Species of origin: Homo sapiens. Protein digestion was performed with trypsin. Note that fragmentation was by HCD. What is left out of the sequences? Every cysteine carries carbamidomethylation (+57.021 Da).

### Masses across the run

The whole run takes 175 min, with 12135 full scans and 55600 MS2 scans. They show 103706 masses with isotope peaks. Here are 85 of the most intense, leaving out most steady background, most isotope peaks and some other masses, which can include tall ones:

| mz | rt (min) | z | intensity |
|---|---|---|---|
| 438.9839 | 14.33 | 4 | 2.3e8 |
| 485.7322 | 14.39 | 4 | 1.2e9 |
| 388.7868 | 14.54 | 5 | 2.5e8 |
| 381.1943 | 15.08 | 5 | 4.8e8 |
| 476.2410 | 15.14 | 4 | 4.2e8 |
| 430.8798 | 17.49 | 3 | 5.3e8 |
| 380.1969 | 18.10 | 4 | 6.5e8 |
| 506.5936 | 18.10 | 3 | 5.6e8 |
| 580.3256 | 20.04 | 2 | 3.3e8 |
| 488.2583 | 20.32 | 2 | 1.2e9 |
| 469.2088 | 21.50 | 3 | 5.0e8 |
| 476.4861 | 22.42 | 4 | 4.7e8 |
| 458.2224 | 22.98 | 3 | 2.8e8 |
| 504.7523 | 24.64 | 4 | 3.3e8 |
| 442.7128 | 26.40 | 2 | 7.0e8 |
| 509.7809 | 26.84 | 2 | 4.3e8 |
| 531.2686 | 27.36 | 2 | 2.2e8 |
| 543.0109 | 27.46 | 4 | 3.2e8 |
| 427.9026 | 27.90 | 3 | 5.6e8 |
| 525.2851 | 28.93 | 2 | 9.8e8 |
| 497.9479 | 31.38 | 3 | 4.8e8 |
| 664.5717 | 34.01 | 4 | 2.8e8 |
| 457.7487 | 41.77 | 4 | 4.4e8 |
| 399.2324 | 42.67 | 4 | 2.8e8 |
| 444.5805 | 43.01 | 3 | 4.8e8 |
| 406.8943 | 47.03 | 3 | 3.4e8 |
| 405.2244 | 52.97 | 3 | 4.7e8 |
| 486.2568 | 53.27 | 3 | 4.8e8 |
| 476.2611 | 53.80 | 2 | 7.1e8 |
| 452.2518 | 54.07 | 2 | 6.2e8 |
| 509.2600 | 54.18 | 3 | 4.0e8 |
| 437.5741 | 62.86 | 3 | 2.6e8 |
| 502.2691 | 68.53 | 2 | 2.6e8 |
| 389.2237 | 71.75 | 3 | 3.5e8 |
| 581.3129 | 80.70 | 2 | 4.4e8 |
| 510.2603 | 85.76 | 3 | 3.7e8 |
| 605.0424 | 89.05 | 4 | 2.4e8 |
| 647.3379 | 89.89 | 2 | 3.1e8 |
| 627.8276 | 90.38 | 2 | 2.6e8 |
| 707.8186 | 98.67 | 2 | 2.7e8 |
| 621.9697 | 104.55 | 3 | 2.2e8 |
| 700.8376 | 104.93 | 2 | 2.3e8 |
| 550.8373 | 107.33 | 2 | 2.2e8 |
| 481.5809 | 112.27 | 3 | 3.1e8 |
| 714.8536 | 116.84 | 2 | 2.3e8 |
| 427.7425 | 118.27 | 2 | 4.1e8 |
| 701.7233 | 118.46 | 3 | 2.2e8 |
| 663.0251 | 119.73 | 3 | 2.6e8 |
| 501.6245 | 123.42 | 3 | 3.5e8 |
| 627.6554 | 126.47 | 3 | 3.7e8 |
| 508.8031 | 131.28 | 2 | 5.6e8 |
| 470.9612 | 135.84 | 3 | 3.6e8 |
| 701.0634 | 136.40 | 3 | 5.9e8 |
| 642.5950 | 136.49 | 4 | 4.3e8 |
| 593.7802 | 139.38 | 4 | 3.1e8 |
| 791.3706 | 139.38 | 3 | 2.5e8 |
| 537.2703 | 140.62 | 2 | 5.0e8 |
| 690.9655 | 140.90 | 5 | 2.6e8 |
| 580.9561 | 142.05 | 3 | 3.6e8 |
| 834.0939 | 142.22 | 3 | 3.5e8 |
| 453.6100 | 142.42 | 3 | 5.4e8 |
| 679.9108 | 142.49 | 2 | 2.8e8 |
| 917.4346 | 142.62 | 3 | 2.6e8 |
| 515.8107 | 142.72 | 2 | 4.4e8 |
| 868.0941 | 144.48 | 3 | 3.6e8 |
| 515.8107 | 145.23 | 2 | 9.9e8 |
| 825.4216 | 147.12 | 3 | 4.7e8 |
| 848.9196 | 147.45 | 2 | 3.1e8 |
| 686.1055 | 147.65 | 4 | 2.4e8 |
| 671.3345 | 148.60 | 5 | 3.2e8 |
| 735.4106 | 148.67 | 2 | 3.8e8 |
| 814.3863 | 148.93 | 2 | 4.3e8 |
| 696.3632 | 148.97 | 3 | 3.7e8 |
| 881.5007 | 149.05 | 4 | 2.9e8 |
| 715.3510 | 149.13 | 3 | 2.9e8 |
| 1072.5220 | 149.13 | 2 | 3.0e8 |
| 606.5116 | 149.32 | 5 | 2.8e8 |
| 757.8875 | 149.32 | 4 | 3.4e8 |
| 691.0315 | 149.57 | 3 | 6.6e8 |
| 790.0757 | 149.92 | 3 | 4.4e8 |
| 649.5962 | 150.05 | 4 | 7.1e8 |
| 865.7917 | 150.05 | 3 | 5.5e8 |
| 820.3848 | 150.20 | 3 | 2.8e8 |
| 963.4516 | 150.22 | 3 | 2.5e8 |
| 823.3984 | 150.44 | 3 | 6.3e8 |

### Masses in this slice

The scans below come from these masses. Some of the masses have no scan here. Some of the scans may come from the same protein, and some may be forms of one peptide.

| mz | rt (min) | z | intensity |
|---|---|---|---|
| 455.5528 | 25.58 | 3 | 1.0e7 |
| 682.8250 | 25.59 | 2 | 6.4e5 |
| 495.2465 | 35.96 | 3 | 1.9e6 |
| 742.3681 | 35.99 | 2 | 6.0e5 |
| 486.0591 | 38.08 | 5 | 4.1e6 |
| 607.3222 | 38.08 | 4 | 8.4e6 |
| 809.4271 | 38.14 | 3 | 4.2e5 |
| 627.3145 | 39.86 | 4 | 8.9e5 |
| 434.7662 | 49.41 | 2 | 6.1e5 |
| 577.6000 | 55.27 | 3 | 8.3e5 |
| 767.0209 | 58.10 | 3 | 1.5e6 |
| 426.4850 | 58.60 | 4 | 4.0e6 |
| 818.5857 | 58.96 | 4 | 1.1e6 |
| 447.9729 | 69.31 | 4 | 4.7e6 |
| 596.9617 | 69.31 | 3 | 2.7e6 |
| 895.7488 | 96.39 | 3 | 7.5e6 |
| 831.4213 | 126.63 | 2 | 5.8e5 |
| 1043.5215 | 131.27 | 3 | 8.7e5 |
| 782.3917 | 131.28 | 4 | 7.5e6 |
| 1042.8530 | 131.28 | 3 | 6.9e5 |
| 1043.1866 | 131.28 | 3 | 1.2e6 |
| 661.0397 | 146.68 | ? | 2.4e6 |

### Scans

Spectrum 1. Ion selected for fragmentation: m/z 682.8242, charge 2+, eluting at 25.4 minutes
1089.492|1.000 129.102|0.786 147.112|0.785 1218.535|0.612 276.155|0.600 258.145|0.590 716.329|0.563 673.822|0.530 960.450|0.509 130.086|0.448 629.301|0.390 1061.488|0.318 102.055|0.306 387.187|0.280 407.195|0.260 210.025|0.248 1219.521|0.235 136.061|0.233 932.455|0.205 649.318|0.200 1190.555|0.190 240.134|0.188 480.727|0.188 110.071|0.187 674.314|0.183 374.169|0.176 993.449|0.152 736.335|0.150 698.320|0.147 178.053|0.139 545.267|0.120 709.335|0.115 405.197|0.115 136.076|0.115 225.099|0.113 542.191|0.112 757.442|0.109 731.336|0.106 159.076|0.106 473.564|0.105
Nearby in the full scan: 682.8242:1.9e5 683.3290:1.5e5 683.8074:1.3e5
Leading candidate: ASGRGAESPFEEK
Assignment confidence: 99%
Interpreted peaks:
ion	m/z
immonium E	102.055
y1-H2O+	129.102
y1-NH3+	130.086
y1+	147.112
b2+	159.076
y2-H2O+	258.145
y2+	276.155
internal-PFE	374.169
y3-H2O+	387.187
y3+	405.197
b9++	407.195
b10++	480.727
b7+	629.301
y5+	649.318
parent-H2O++	673.822
parent-NH3++	674.314
b8-H2O+	698.320
b8+	716.329
a10+	932.455
b10+	960.450
y9+	993.449
b11+	1089.492
b12+	1218.535

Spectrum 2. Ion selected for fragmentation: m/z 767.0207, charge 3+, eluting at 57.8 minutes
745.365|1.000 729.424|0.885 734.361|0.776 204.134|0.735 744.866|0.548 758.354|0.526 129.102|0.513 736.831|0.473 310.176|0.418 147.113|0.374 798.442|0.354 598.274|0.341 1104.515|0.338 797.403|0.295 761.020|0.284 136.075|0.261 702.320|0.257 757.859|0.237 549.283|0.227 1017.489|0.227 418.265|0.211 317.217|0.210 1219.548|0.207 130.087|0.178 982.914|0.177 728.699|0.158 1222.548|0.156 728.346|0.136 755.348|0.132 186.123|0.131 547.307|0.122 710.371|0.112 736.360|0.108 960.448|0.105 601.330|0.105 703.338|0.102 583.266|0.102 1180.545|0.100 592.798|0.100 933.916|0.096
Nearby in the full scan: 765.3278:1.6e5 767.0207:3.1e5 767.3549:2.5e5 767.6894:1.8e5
Leading candidate: IERTTKS[Phospho]PSDSGYSYETIGK
Assignment confidence: 98%
Interpreted peaks:
ion	m/z
y1-H2O+	129.102
y1-NH3+	130.087
immonium Y	136.075
y1+	147.113
y2-H2O+	186.123
y2+	204.134
y3+	317.217
y4+	418.265
y5+	547.307
b10-H3PO4++	549.283
b11-H3PO4++	592.798
b10++	598.274
b5+	601.330
y13++	702.320
y6+	710.371
b6+	729.424
parent-H3PO4+++	734.361
y14-H3PO4++	736.831
parent-H2O+++	761.020
y7+	797.403
b7-H3PO4+	798.442
b17-H2O++	982.914
y9+	1017.489
y10+	1104.515
y11+	1219.548

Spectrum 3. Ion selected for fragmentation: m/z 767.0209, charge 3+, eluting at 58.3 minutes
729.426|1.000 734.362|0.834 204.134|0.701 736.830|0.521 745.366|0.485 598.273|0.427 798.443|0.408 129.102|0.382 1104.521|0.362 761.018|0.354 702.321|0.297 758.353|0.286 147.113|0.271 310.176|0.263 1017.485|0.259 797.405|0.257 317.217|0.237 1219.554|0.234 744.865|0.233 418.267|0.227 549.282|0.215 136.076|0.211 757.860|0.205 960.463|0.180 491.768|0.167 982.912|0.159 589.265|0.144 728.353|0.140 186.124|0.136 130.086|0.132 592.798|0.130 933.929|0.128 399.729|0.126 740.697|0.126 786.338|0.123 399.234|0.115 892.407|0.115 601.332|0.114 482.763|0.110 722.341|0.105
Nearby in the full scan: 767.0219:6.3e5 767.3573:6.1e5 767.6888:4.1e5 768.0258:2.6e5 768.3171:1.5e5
The same precursor as scan 2. The peaks in common include that scan's y2+, y3+, y4+, y7+, y9+, y10+, y11+ and y13++.
Leading candidate: IERTTKS[Phospho]PSDSGYSYETIGK
Assignment confidence: 99%
Interpreted peaks:
ion	m/z
y1-H2O+	129.102
y1-NH3+	130.086
immonium Y	136.076
y1+	147.113
y2-H2O+	186.124
y2+	204.134
y3+	317.217
b3+	399.234
b7-H3PO4++	399.729
y4+	418.267
b9-H3PO4++	491.768
b10-H3PO4++	549.282
b10-H2O++	589.265
b11-H3PO4++	592.798
b10++	598.273
b5+	601.332
y13++	702.321
b6+	729.426
parent-H3PO4+++	734.362
y14-H3PO4++	736.830
parent-H2O+++	761.018
b14-H2O++	786.338
y7+	797.405
b7-H3PO4+	798.443
b16-H3PO4++	892.407
y8+	960.463
b17-H2O++	982.912
y9+	1017.485
y10+	1104.521
y11+	1219.554

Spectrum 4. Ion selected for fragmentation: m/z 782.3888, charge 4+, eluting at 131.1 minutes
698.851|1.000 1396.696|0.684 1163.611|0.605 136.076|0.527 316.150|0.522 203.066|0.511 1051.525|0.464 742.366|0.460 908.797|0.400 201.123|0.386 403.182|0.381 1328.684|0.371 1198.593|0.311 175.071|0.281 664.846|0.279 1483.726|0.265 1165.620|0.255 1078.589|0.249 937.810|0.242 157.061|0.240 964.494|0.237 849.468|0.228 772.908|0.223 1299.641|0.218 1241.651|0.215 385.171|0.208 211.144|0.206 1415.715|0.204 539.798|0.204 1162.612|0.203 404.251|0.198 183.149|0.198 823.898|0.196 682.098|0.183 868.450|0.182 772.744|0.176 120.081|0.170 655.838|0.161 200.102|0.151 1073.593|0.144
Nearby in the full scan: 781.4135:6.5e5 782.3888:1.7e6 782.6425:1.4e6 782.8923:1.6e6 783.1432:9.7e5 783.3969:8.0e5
Leading candidate: SDISPLTPRESSPLYSPTFSDSTSAVKEK
Assignment confidence: 90%
Interpreted peaks:
ion	m/z
immonium F	120.081
immonium Y	136.076
a2+	175.071
internal-PL-CO	183.149
internal-IS	201.123
b2+	203.066
internal-PL	211.144
b3+	316.150
b4-H2O+	385.171
b4+	403.182
y3+	404.251
y13++	698.851
y14++	742.366
y15++	823.898
y8+	849.468
y25+++	908.797
y26+++	937.810
y9+	964.494
y10+	1051.525
y11+	1198.593
y12+	1299.641
y13+	1396.696
y14+	1483.726

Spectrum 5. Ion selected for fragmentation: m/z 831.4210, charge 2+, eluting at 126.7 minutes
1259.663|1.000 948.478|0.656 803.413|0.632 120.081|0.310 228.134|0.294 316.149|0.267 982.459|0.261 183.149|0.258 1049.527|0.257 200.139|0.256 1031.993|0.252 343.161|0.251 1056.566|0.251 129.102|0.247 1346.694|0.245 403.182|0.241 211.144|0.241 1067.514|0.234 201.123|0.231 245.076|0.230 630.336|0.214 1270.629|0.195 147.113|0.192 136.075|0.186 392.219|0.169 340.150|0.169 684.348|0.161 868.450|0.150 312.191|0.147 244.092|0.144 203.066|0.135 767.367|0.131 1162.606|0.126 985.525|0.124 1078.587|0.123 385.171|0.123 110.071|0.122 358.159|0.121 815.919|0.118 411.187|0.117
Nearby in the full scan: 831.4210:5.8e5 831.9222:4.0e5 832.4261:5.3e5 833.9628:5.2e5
Relative to scan 4, the neutral mass is about 1464.70 Da lighter. The peaks in common include that scan's b2+, b3+ and b4+.
Leading candidate: SDISPLTPRESSPLY
Assignment confidence: 99%
Interpreted peaks:
ion	m/z
immonium Y	136.075
internal-PL-CO	183.149
internal-IS	201.123
b2+	203.066
internal-PL	211.144
internal-PLT	312.191
b3+	316.149
b4-H2O+	385.171
y3+	392.219
b4+	403.182
y11++	630.336
b13++	684.348
y8+	948.478
y9+	1049.527
y10+	1162.606
y11+	1259.663
b12+	1270.629
y12+	1346.694

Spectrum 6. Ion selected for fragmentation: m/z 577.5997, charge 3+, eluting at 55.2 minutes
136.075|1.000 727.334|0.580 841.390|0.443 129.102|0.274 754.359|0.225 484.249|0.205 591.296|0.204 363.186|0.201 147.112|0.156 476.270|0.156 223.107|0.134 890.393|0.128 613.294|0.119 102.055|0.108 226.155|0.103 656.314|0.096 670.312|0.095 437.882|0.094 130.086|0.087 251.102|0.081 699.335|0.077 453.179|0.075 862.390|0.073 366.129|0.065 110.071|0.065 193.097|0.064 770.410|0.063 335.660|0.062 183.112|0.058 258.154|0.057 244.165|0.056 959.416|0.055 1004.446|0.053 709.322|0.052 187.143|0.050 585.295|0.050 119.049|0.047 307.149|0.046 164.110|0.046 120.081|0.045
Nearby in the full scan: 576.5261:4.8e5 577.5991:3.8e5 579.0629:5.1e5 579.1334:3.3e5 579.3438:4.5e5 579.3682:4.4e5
Leading candidate: RTPEEGGYSYDISEK
Assignment confidence: 99%
Interpreted peaks:
ion	m/z
immonium E	102.055
y1-H2O+	129.102
y1-NH3+	130.086
immonium Y	136.075
y1+	147.112
internal-YS-CO	223.107
internal-YS	251.102
b2+	258.154
b5++	307.149
b6++	335.660
y3+	363.186
internal-SYD	366.129
y4+	476.270
b4+	484.249
a5+	585.295
y5+	591.296
b5+	613.294
b6+	670.312
a7+	699.335
b7-H2O+	709.322
b7+	727.334
y6+	754.359
y7+	841.390
b8+	890.393
b9-H2O+	959.416
y8+	1004.446

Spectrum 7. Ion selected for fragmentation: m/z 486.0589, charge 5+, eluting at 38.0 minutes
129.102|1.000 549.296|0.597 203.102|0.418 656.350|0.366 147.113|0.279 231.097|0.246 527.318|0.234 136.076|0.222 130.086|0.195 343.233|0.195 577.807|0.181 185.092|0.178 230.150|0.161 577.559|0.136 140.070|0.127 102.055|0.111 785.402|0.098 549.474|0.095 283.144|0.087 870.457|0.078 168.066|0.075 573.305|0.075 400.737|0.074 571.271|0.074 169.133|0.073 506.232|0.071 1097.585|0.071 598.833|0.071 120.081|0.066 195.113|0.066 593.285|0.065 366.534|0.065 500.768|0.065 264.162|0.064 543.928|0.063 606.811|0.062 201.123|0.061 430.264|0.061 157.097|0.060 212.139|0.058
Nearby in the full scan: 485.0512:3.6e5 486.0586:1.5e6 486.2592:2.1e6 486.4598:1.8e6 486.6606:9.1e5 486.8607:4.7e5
Leading candidate: TETKPSVTEKEVPSKEEPSPVK
Assignment confidence: 90%
Interpreted peaks:
ion	m/z
immonium E	102.055
y1-H2O+	129.102
y1-NH3+	130.086
y1+	147.113
internal-PS-CO	157.097
internal-PS	185.092
internal-VT	201.123
a2+	203.102
internal-TK-H2O	212.139
internal-TK	230.150
b2+	231.097
y5++	264.162
y3+	343.233
y10+++	366.534
y4+	430.264
y9++	500.768
y5+	527.318
y10++	549.296
internal-PSKEE	571.271
y11++	598.833
b11-H2O++	606.811
y7+	785.402
y10+	1097.585

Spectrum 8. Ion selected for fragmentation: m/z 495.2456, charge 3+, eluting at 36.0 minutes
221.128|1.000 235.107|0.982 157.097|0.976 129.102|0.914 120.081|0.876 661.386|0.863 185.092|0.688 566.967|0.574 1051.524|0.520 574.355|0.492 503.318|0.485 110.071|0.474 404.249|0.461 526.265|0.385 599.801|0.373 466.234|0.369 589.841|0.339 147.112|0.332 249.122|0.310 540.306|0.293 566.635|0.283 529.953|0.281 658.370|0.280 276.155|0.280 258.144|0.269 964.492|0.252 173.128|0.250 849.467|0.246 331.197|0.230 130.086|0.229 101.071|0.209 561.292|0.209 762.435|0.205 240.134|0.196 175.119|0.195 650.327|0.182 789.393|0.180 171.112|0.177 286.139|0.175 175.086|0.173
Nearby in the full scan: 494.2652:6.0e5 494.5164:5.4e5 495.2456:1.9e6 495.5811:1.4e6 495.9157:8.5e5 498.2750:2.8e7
Relative to scan 4, the neutral mass is about 1642.81 Da lighter. Recurring here: scan 4's y3+, y8+, y9+ and y10+.
Leading candidate: SPTFSDSTSAVKEK
Assignment confidence: 99%
Interpreted peaks:
ion	m/z
immonium F	120.081
y1-H2O+	129.102
y1-NH3+	130.086
y1+	147.112
a2+	157.097
internal-AV	171.112
b2+	185.092
internal-TF-CO	221.128
internal-FS	235.107
internal-TF	249.122
a3+	258.144
y2+	276.155
b3+	286.139
y6++	331.197
y3+	404.249
y13+++	466.234
y4+	503.318
y10++	526.265
y5+	574.355
y11++	599.801
y12++	650.327
y6+	661.386
y7+	762.435
y8+	849.467
y9+	964.492
y10+	1051.524

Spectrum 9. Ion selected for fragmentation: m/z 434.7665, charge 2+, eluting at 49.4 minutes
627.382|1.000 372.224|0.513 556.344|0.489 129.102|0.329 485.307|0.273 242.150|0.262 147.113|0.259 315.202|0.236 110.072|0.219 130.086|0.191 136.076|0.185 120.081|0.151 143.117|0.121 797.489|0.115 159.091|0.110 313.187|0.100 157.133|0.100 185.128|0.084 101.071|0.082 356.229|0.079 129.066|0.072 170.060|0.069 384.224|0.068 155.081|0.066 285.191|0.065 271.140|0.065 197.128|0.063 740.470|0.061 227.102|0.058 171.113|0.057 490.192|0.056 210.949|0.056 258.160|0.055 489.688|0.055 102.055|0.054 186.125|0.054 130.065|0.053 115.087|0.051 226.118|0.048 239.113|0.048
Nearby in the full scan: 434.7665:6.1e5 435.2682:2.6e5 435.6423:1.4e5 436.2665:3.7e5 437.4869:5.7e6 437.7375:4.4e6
Leading candidate: AGIAAIGPAK
Assignment confidence: 99%
Interpreted peaks:
ion	m/z
a2+	101.071
b2+	129.066
y1-H2O+	129.102
y1-NH3+	130.086
internal-GI-CO	143.117
y1+	147.113
internal-GP	155.081
internal-IA-CO	157.133
internal-GI	171.113
internal-IA	185.128
internal-GPA	226.118
b3+	242.150
a4+	285.191
b4+	313.187
y3+	315.202
a5+	356.229
y4+	372.224
b5+	384.224
y5+	485.307
y6+	556.344
y7+	627.382
y8+	740.470
y9+	797.489

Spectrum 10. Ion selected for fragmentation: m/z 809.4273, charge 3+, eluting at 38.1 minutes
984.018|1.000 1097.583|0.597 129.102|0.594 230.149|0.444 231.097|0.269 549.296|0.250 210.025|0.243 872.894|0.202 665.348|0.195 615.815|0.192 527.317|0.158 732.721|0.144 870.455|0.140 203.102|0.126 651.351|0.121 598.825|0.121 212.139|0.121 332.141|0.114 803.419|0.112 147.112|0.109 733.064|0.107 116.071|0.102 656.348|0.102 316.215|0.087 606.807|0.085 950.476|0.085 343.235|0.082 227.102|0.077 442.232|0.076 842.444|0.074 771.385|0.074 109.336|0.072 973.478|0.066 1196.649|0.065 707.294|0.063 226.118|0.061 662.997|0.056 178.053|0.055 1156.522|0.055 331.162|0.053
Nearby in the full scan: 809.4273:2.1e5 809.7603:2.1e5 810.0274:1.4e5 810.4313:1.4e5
The same neutral mass as scan 7, at another charge and at about the same time. The peaks in common include scan 7's b2+, y1+, y3+, y5+, y10+, y10++ and y11++.
Leading candidate: TETKPSVTEKEVPSKEEPSPVK
Assignment confidence: 90%
Interpreted peaks:
ion	m/z
y1-H2O+	129.102
y1+	147.112
a2+	203.102
internal-TK-H2O	212.139
internal-EP	227.102
internal-TK	230.149
b2+	231.097
b3+	332.141
y3+	343.235
b4-H2O+	442.232
y5+	527.317
y10++	549.296
y11++	598.825
b11-H2O++	606.807
b11++	615.815
b12-H2O++	656.348
b12++	665.348
parent-H2O+++	803.419
y15++	842.444
b17++	950.476
b9+	973.478
y18++	984.018
y10+	1097.583
y11+	1196.649

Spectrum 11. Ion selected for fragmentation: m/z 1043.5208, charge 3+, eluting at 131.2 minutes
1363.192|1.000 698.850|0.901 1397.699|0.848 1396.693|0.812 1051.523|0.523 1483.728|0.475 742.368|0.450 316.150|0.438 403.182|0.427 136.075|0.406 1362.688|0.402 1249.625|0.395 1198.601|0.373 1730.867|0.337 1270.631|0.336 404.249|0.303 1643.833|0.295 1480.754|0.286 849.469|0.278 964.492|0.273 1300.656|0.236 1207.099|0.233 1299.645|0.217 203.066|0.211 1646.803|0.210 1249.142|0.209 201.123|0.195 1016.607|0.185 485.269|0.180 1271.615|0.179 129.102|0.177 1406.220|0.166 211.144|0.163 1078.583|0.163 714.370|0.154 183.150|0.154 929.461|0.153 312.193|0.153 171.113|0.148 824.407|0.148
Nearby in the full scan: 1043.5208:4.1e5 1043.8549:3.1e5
Leading candidate: SDISPLTPRESSPLYSPTFSDSTSAVKEK isolated at M+2
Assignment confidence: 99%
Interpreted peaks:
ion	m/z
y1-H2O+	129.102
immonium Y	136.075
internal-AV	171.113
internal-PL-CO	183.150
internal-IS	201.123
b2+	203.066
internal-PL	211.144
internal-PLT	312.193
b3+	316.150
b4+	403.182
y3+	404.249
y13++	698.850
b7+	714.370
y14++	742.368
y8+	849.469
y9+	964.492
y10+	1051.523
y11+	1198.601
y22++	1207.099
b12+	1270.631
y12+	1299.645
y12+ isotope	1300.656
y25++	1362.688
y25++ isotope	1363.192
y13+	1396.693
y26-NH3++	1397.699
y26++	1406.220
b14+	1480.754
y14+	1483.728
b15+	1643.833
y15+	1646.803
b16+	1730.867

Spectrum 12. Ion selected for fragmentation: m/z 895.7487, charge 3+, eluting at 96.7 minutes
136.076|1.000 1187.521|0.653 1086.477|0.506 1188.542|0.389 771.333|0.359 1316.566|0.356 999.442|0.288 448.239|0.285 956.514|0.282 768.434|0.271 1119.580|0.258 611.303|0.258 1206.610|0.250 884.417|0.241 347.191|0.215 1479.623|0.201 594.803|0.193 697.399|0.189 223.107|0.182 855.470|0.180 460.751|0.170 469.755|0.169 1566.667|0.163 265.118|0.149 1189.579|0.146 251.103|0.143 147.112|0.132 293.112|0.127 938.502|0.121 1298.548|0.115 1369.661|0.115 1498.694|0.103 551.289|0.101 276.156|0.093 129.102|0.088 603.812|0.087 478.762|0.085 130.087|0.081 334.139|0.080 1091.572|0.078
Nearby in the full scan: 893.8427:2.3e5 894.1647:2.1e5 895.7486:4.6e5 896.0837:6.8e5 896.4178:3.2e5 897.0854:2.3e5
Leading candidate: ITRTPQASTYSYETSDLCYTAEK
Assignment confidence: 99%
Interpreted peaks:
ion	m/z
y1-H2O+	129.102
y1-NH3+	130.087
immonium Y	136.076
y1+	147.112
internal-YS-CO	223.107
internal-YS	251.103
internal-TY	265.118
y2+	276.156
internal-YE	293.112
y3+	347.191
y4+	448.239
b9-H2O++	469.755
b9++	478.762
b10-H2O++	551.289
b11-H2O++	594.803
b11++	603.812
y5+	611.303
b6+	697.399
b7+	768.434
y6+	771.333
b8+	855.470
y7+	884.417
b9-H2O+	938.502
b9+	956.514
y8+	999.442
y9+	1086.477
b10+	1119.580
y10+	1187.521
b11-NH3+	1189.579
b11+	1206.610
y11-H2O+	1298.548
y11+	1316.566
b12+	1369.661
y12+	1479.623
y13+	1566.667

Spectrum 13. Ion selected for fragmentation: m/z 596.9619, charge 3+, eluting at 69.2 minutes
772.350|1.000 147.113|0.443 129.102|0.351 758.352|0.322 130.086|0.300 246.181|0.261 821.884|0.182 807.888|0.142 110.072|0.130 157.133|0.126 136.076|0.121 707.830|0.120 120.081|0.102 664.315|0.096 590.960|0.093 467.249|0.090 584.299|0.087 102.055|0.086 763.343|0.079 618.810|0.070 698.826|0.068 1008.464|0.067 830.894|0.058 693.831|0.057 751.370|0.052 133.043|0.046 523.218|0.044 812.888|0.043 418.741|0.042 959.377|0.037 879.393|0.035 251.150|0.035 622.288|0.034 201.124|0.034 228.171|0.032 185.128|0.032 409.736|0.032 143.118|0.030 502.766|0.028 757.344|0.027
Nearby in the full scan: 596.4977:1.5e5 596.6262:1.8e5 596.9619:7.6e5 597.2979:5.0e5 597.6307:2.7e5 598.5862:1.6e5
Leading candidate: FSRSALRDAYCSEVK
Assignment confidence: 99%
Interpreted peaks:
ion	m/z
immonium E	102.055
immonium F	120.081
y1-H2O+	129.102
y1-NH3+	130.086
immonium C(cam)	133.043
immonium Y	136.076
y1+	147.113
internal-AL-CO	157.133
internal-AL	185.128
y2-H2O+	228.171
y2+	246.181
b7++	409.736
b8++	467.249
b9++	502.766
b10++	584.299
parent-H2O+++	590.960
y5+	622.288
b11++	664.315
b12-H2O++	698.826
b12++	707.830
b13-H2O++	763.343
b13++	772.350
b14-H2O++	812.888
b14++	821.884

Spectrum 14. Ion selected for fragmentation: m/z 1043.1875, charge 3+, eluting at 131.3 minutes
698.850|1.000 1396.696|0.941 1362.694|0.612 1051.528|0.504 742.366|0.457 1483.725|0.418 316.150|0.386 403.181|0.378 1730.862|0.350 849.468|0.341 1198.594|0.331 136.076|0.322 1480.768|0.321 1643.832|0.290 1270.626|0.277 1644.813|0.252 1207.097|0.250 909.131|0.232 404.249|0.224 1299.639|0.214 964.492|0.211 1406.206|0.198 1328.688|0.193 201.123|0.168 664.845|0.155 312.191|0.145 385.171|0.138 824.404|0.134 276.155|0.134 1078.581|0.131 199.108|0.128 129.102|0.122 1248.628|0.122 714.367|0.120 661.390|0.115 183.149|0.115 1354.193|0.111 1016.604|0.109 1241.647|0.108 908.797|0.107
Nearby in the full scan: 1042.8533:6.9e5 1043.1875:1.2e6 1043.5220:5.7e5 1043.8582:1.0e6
Leading candidate: SDISPLTPRESSPLYSPTFSDSTSAVKEK isolated at M+1
Assignment confidence: 98%
Interpreted peaks:
ion	m/z
y1-H2O+	129.102
immonium Y	136.076
internal-TP	199.108
internal-IS	201.123
y2+	276.155
internal-PLT	312.191
b3+	316.150
b4-H2O+	385.171
b4+	403.181
y3+	404.249
y6+	661.390
y13++	698.850
b7+	714.367
y14++	742.366
y8+	849.468
y9+	964.492
y10+	1051.528
y11+	1198.594
y22++	1207.097
b12+	1270.626
y12+	1299.639
y25++	1362.694
y13+	1396.696
y26++	1406.206
b14+	1480.768
y14+	1483.725
b15+	1643.832
b16+	1730.862

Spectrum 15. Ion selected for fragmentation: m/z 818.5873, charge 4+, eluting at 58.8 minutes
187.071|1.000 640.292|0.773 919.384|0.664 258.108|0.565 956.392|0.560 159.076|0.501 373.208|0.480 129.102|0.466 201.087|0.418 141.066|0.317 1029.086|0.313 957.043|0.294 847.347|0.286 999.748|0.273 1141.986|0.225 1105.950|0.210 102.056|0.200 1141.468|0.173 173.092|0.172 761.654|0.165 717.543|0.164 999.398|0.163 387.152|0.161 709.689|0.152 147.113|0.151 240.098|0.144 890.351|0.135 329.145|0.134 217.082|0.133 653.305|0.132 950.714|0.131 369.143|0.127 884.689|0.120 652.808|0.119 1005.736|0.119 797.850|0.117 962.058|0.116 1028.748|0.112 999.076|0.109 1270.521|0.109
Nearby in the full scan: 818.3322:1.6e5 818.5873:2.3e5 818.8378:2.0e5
Leading candidate: GEAEQSEEEADEEDKAEDAREEEYEPEK isolated at M+1
Assignment confidence: 90%
Interpreted peaks:
ion	m/z
immonium E	102.056
y1-H2O+	129.102
y1+	147.113
a2+	159.076
internal-EA-CO	173.092
b2+	187.071
internal-EA	201.087
internal-SE	217.082
b3-H2O+	240.098
b3+	258.108
internal-AEQ	329.145
b4-H2O+	369.143
y3+	373.208
b4+	387.152
y10++	640.292
y13++	797.850
y21+++	847.347
y22+++	890.351
y23+++	919.384
y24+++	962.058
b26+++	999.076
y26+++	1028.748
y26+++ isotope	1029.086
y18++	1105.950
y19++	1141.468
y21++	1270.521

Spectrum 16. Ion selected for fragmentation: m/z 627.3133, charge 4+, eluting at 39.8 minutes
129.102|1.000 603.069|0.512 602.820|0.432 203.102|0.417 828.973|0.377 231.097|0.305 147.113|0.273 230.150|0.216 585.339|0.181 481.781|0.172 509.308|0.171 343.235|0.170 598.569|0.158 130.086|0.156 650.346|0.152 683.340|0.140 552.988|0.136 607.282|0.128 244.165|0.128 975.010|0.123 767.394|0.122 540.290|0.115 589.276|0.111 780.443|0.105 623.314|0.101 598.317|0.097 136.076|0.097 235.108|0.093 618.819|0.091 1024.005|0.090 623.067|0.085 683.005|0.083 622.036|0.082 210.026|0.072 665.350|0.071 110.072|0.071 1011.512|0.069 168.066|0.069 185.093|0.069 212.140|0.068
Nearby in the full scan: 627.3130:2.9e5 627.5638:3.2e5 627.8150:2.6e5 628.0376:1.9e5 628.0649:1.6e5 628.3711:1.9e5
Compared with scan 10, this peptide measures about 79.96 Da heavier. Shared peaks include that scan's b2+, b12++, y1+ and y3+. Shifted by that mass, divided by the ion's charge: that scan's y5+ to 607.282, y10++ to 589.276, y18++ to 1024.005.
Leading candidate: TETKPSVTEKEVPSKEEPS[Phospho]PVK
Assignment confidence: 85%
Other contenders: anything else, probability 15%
Interpreted peaks:
ion	m/z
y1-H2O+	129.102
y1-NH3+	130.086
y1+	147.113
internal-PS	185.093
a2+	203.102
internal-TK-H2O	212.140
internal-TK	230.150
b2+	231.097
y3+	343.235
y5-H3PO4+	509.308
y10-H3PO4++	540.290
y10++	589.276
parent-H3PO4++++	602.820
parent-H3PO4++++ isotope	603.069
y5+	607.282
b12++	665.350
y18+++	683.005
y18+++ isotope	683.340
y18-H3PO4++	975.010
y18++	1024.005

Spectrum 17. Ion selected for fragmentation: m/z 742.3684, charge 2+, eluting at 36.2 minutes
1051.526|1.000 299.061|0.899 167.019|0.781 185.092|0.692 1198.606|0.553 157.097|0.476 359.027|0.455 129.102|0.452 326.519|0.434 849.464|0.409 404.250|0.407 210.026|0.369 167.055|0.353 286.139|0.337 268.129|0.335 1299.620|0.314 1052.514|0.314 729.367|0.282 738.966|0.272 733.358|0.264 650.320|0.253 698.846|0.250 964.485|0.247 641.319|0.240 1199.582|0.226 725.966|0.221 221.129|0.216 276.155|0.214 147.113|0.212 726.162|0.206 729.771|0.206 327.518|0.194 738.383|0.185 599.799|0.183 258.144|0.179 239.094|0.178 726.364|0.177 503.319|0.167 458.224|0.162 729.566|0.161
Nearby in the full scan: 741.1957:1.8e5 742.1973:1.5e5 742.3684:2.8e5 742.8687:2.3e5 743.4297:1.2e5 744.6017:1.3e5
Same neutral mass as scan 8, in a different charge state and at about the same time. Shared peaks include scan 8's y2+, y3+, y4+, y8+, y9+, y10+, y11++ and y12++.
Leading candidate: SPTFSDSTSAVKEK
Assignment confidence: 99%
Interpreted peaks:
ion	m/z
y1-H2O+	129.102
y1+	147.113
a2+	157.097
b2+	185.092
a3+	258.144
b3-H2O+	268.129
y2+	276.155
b3+	286.139
y3+	404.250
y4+	503.319
y11++	599.799
y12-H2O++	641.319
y12++	650.320
y13++	698.846
parent-H2O++	733.358
y8+	849.464
y9+	964.485
y10+	1051.526
y11+	1198.606
y12+	1299.620

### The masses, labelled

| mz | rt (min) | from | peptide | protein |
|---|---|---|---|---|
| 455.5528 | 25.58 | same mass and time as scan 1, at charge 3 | ASGRGAESPFEEK | MAP1B |
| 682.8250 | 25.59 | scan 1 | ASGRGAESPFEEK | MAP1B |
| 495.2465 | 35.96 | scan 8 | SPTFSDSTSAVKEK | MAP1B |
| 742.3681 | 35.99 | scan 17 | SPTFSDSTSAVKEK | MAP1B |
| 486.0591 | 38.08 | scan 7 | TETKPSVTEKEVPSKEEPSPVK | MAP1B |
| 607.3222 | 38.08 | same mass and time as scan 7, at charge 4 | TETKPSVTEKEVPSKEEPSPVK | MAP1B |
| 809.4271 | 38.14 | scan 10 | TETKPSVTEKEVPSKEEPSPVK | MAP1B |
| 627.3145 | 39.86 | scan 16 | TETKPSVTEKEVPSKEEPS[Phospho]PVK | MAP1B |
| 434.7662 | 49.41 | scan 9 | AGIAAIGPAK | MAP1B |
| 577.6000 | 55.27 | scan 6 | RTPEEGGYSYDISEK | MAP1B |
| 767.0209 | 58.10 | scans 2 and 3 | IERTTKS[Phospho]PSDSGYSYETIGK | MAP1B |
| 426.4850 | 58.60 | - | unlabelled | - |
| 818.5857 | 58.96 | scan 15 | GEAEQSEEEADEEDKAEDAREEEYEPEK isolated at M+1 | MAP1B |
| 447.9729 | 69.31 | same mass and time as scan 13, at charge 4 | FSRSALRDAYCSEVK | MAP1B |
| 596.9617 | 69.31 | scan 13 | FSRSALRDAYCSEVK | MAP1B |
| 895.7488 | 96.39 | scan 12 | ITRTPQASTYSYETSDLCYTAEK | MAP1B |
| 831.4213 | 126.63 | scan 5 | SDISPLTPRESSPLY | MAP1B |
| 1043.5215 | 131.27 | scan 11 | SDISPLTPRESSPLYSPTFSDSTSAVKEK isolated at M+2 | MAP1B |
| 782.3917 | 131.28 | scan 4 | SDISPLTPRESSPLYSPTFSDSTSAVKEK | MAP1B |
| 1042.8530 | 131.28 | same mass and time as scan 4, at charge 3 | SDISPLTPRESSPLYSPTFSDSTSAVKEK | MAP1B |
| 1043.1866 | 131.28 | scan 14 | SDISPLTPRESSPLYSPTFSDSTSAVKEK isolated at M+1 | MAP1B |
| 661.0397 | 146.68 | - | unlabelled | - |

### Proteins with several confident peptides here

- Scans 1, 2, 3, 4, 5, 6, 7, 8, 9, 10, 11, 12, 13, 14, 15, 16 and 17: 11 peptides of Microtubule-associated protein 1B (MAP1B, P46821). These scans cover residues 596-617, 812-821, 1011-1038, 1218-1232, 1420-1432, 1782-1810, 1909-1928, 1948-1962 and 2048-2070 of its 2468 residues.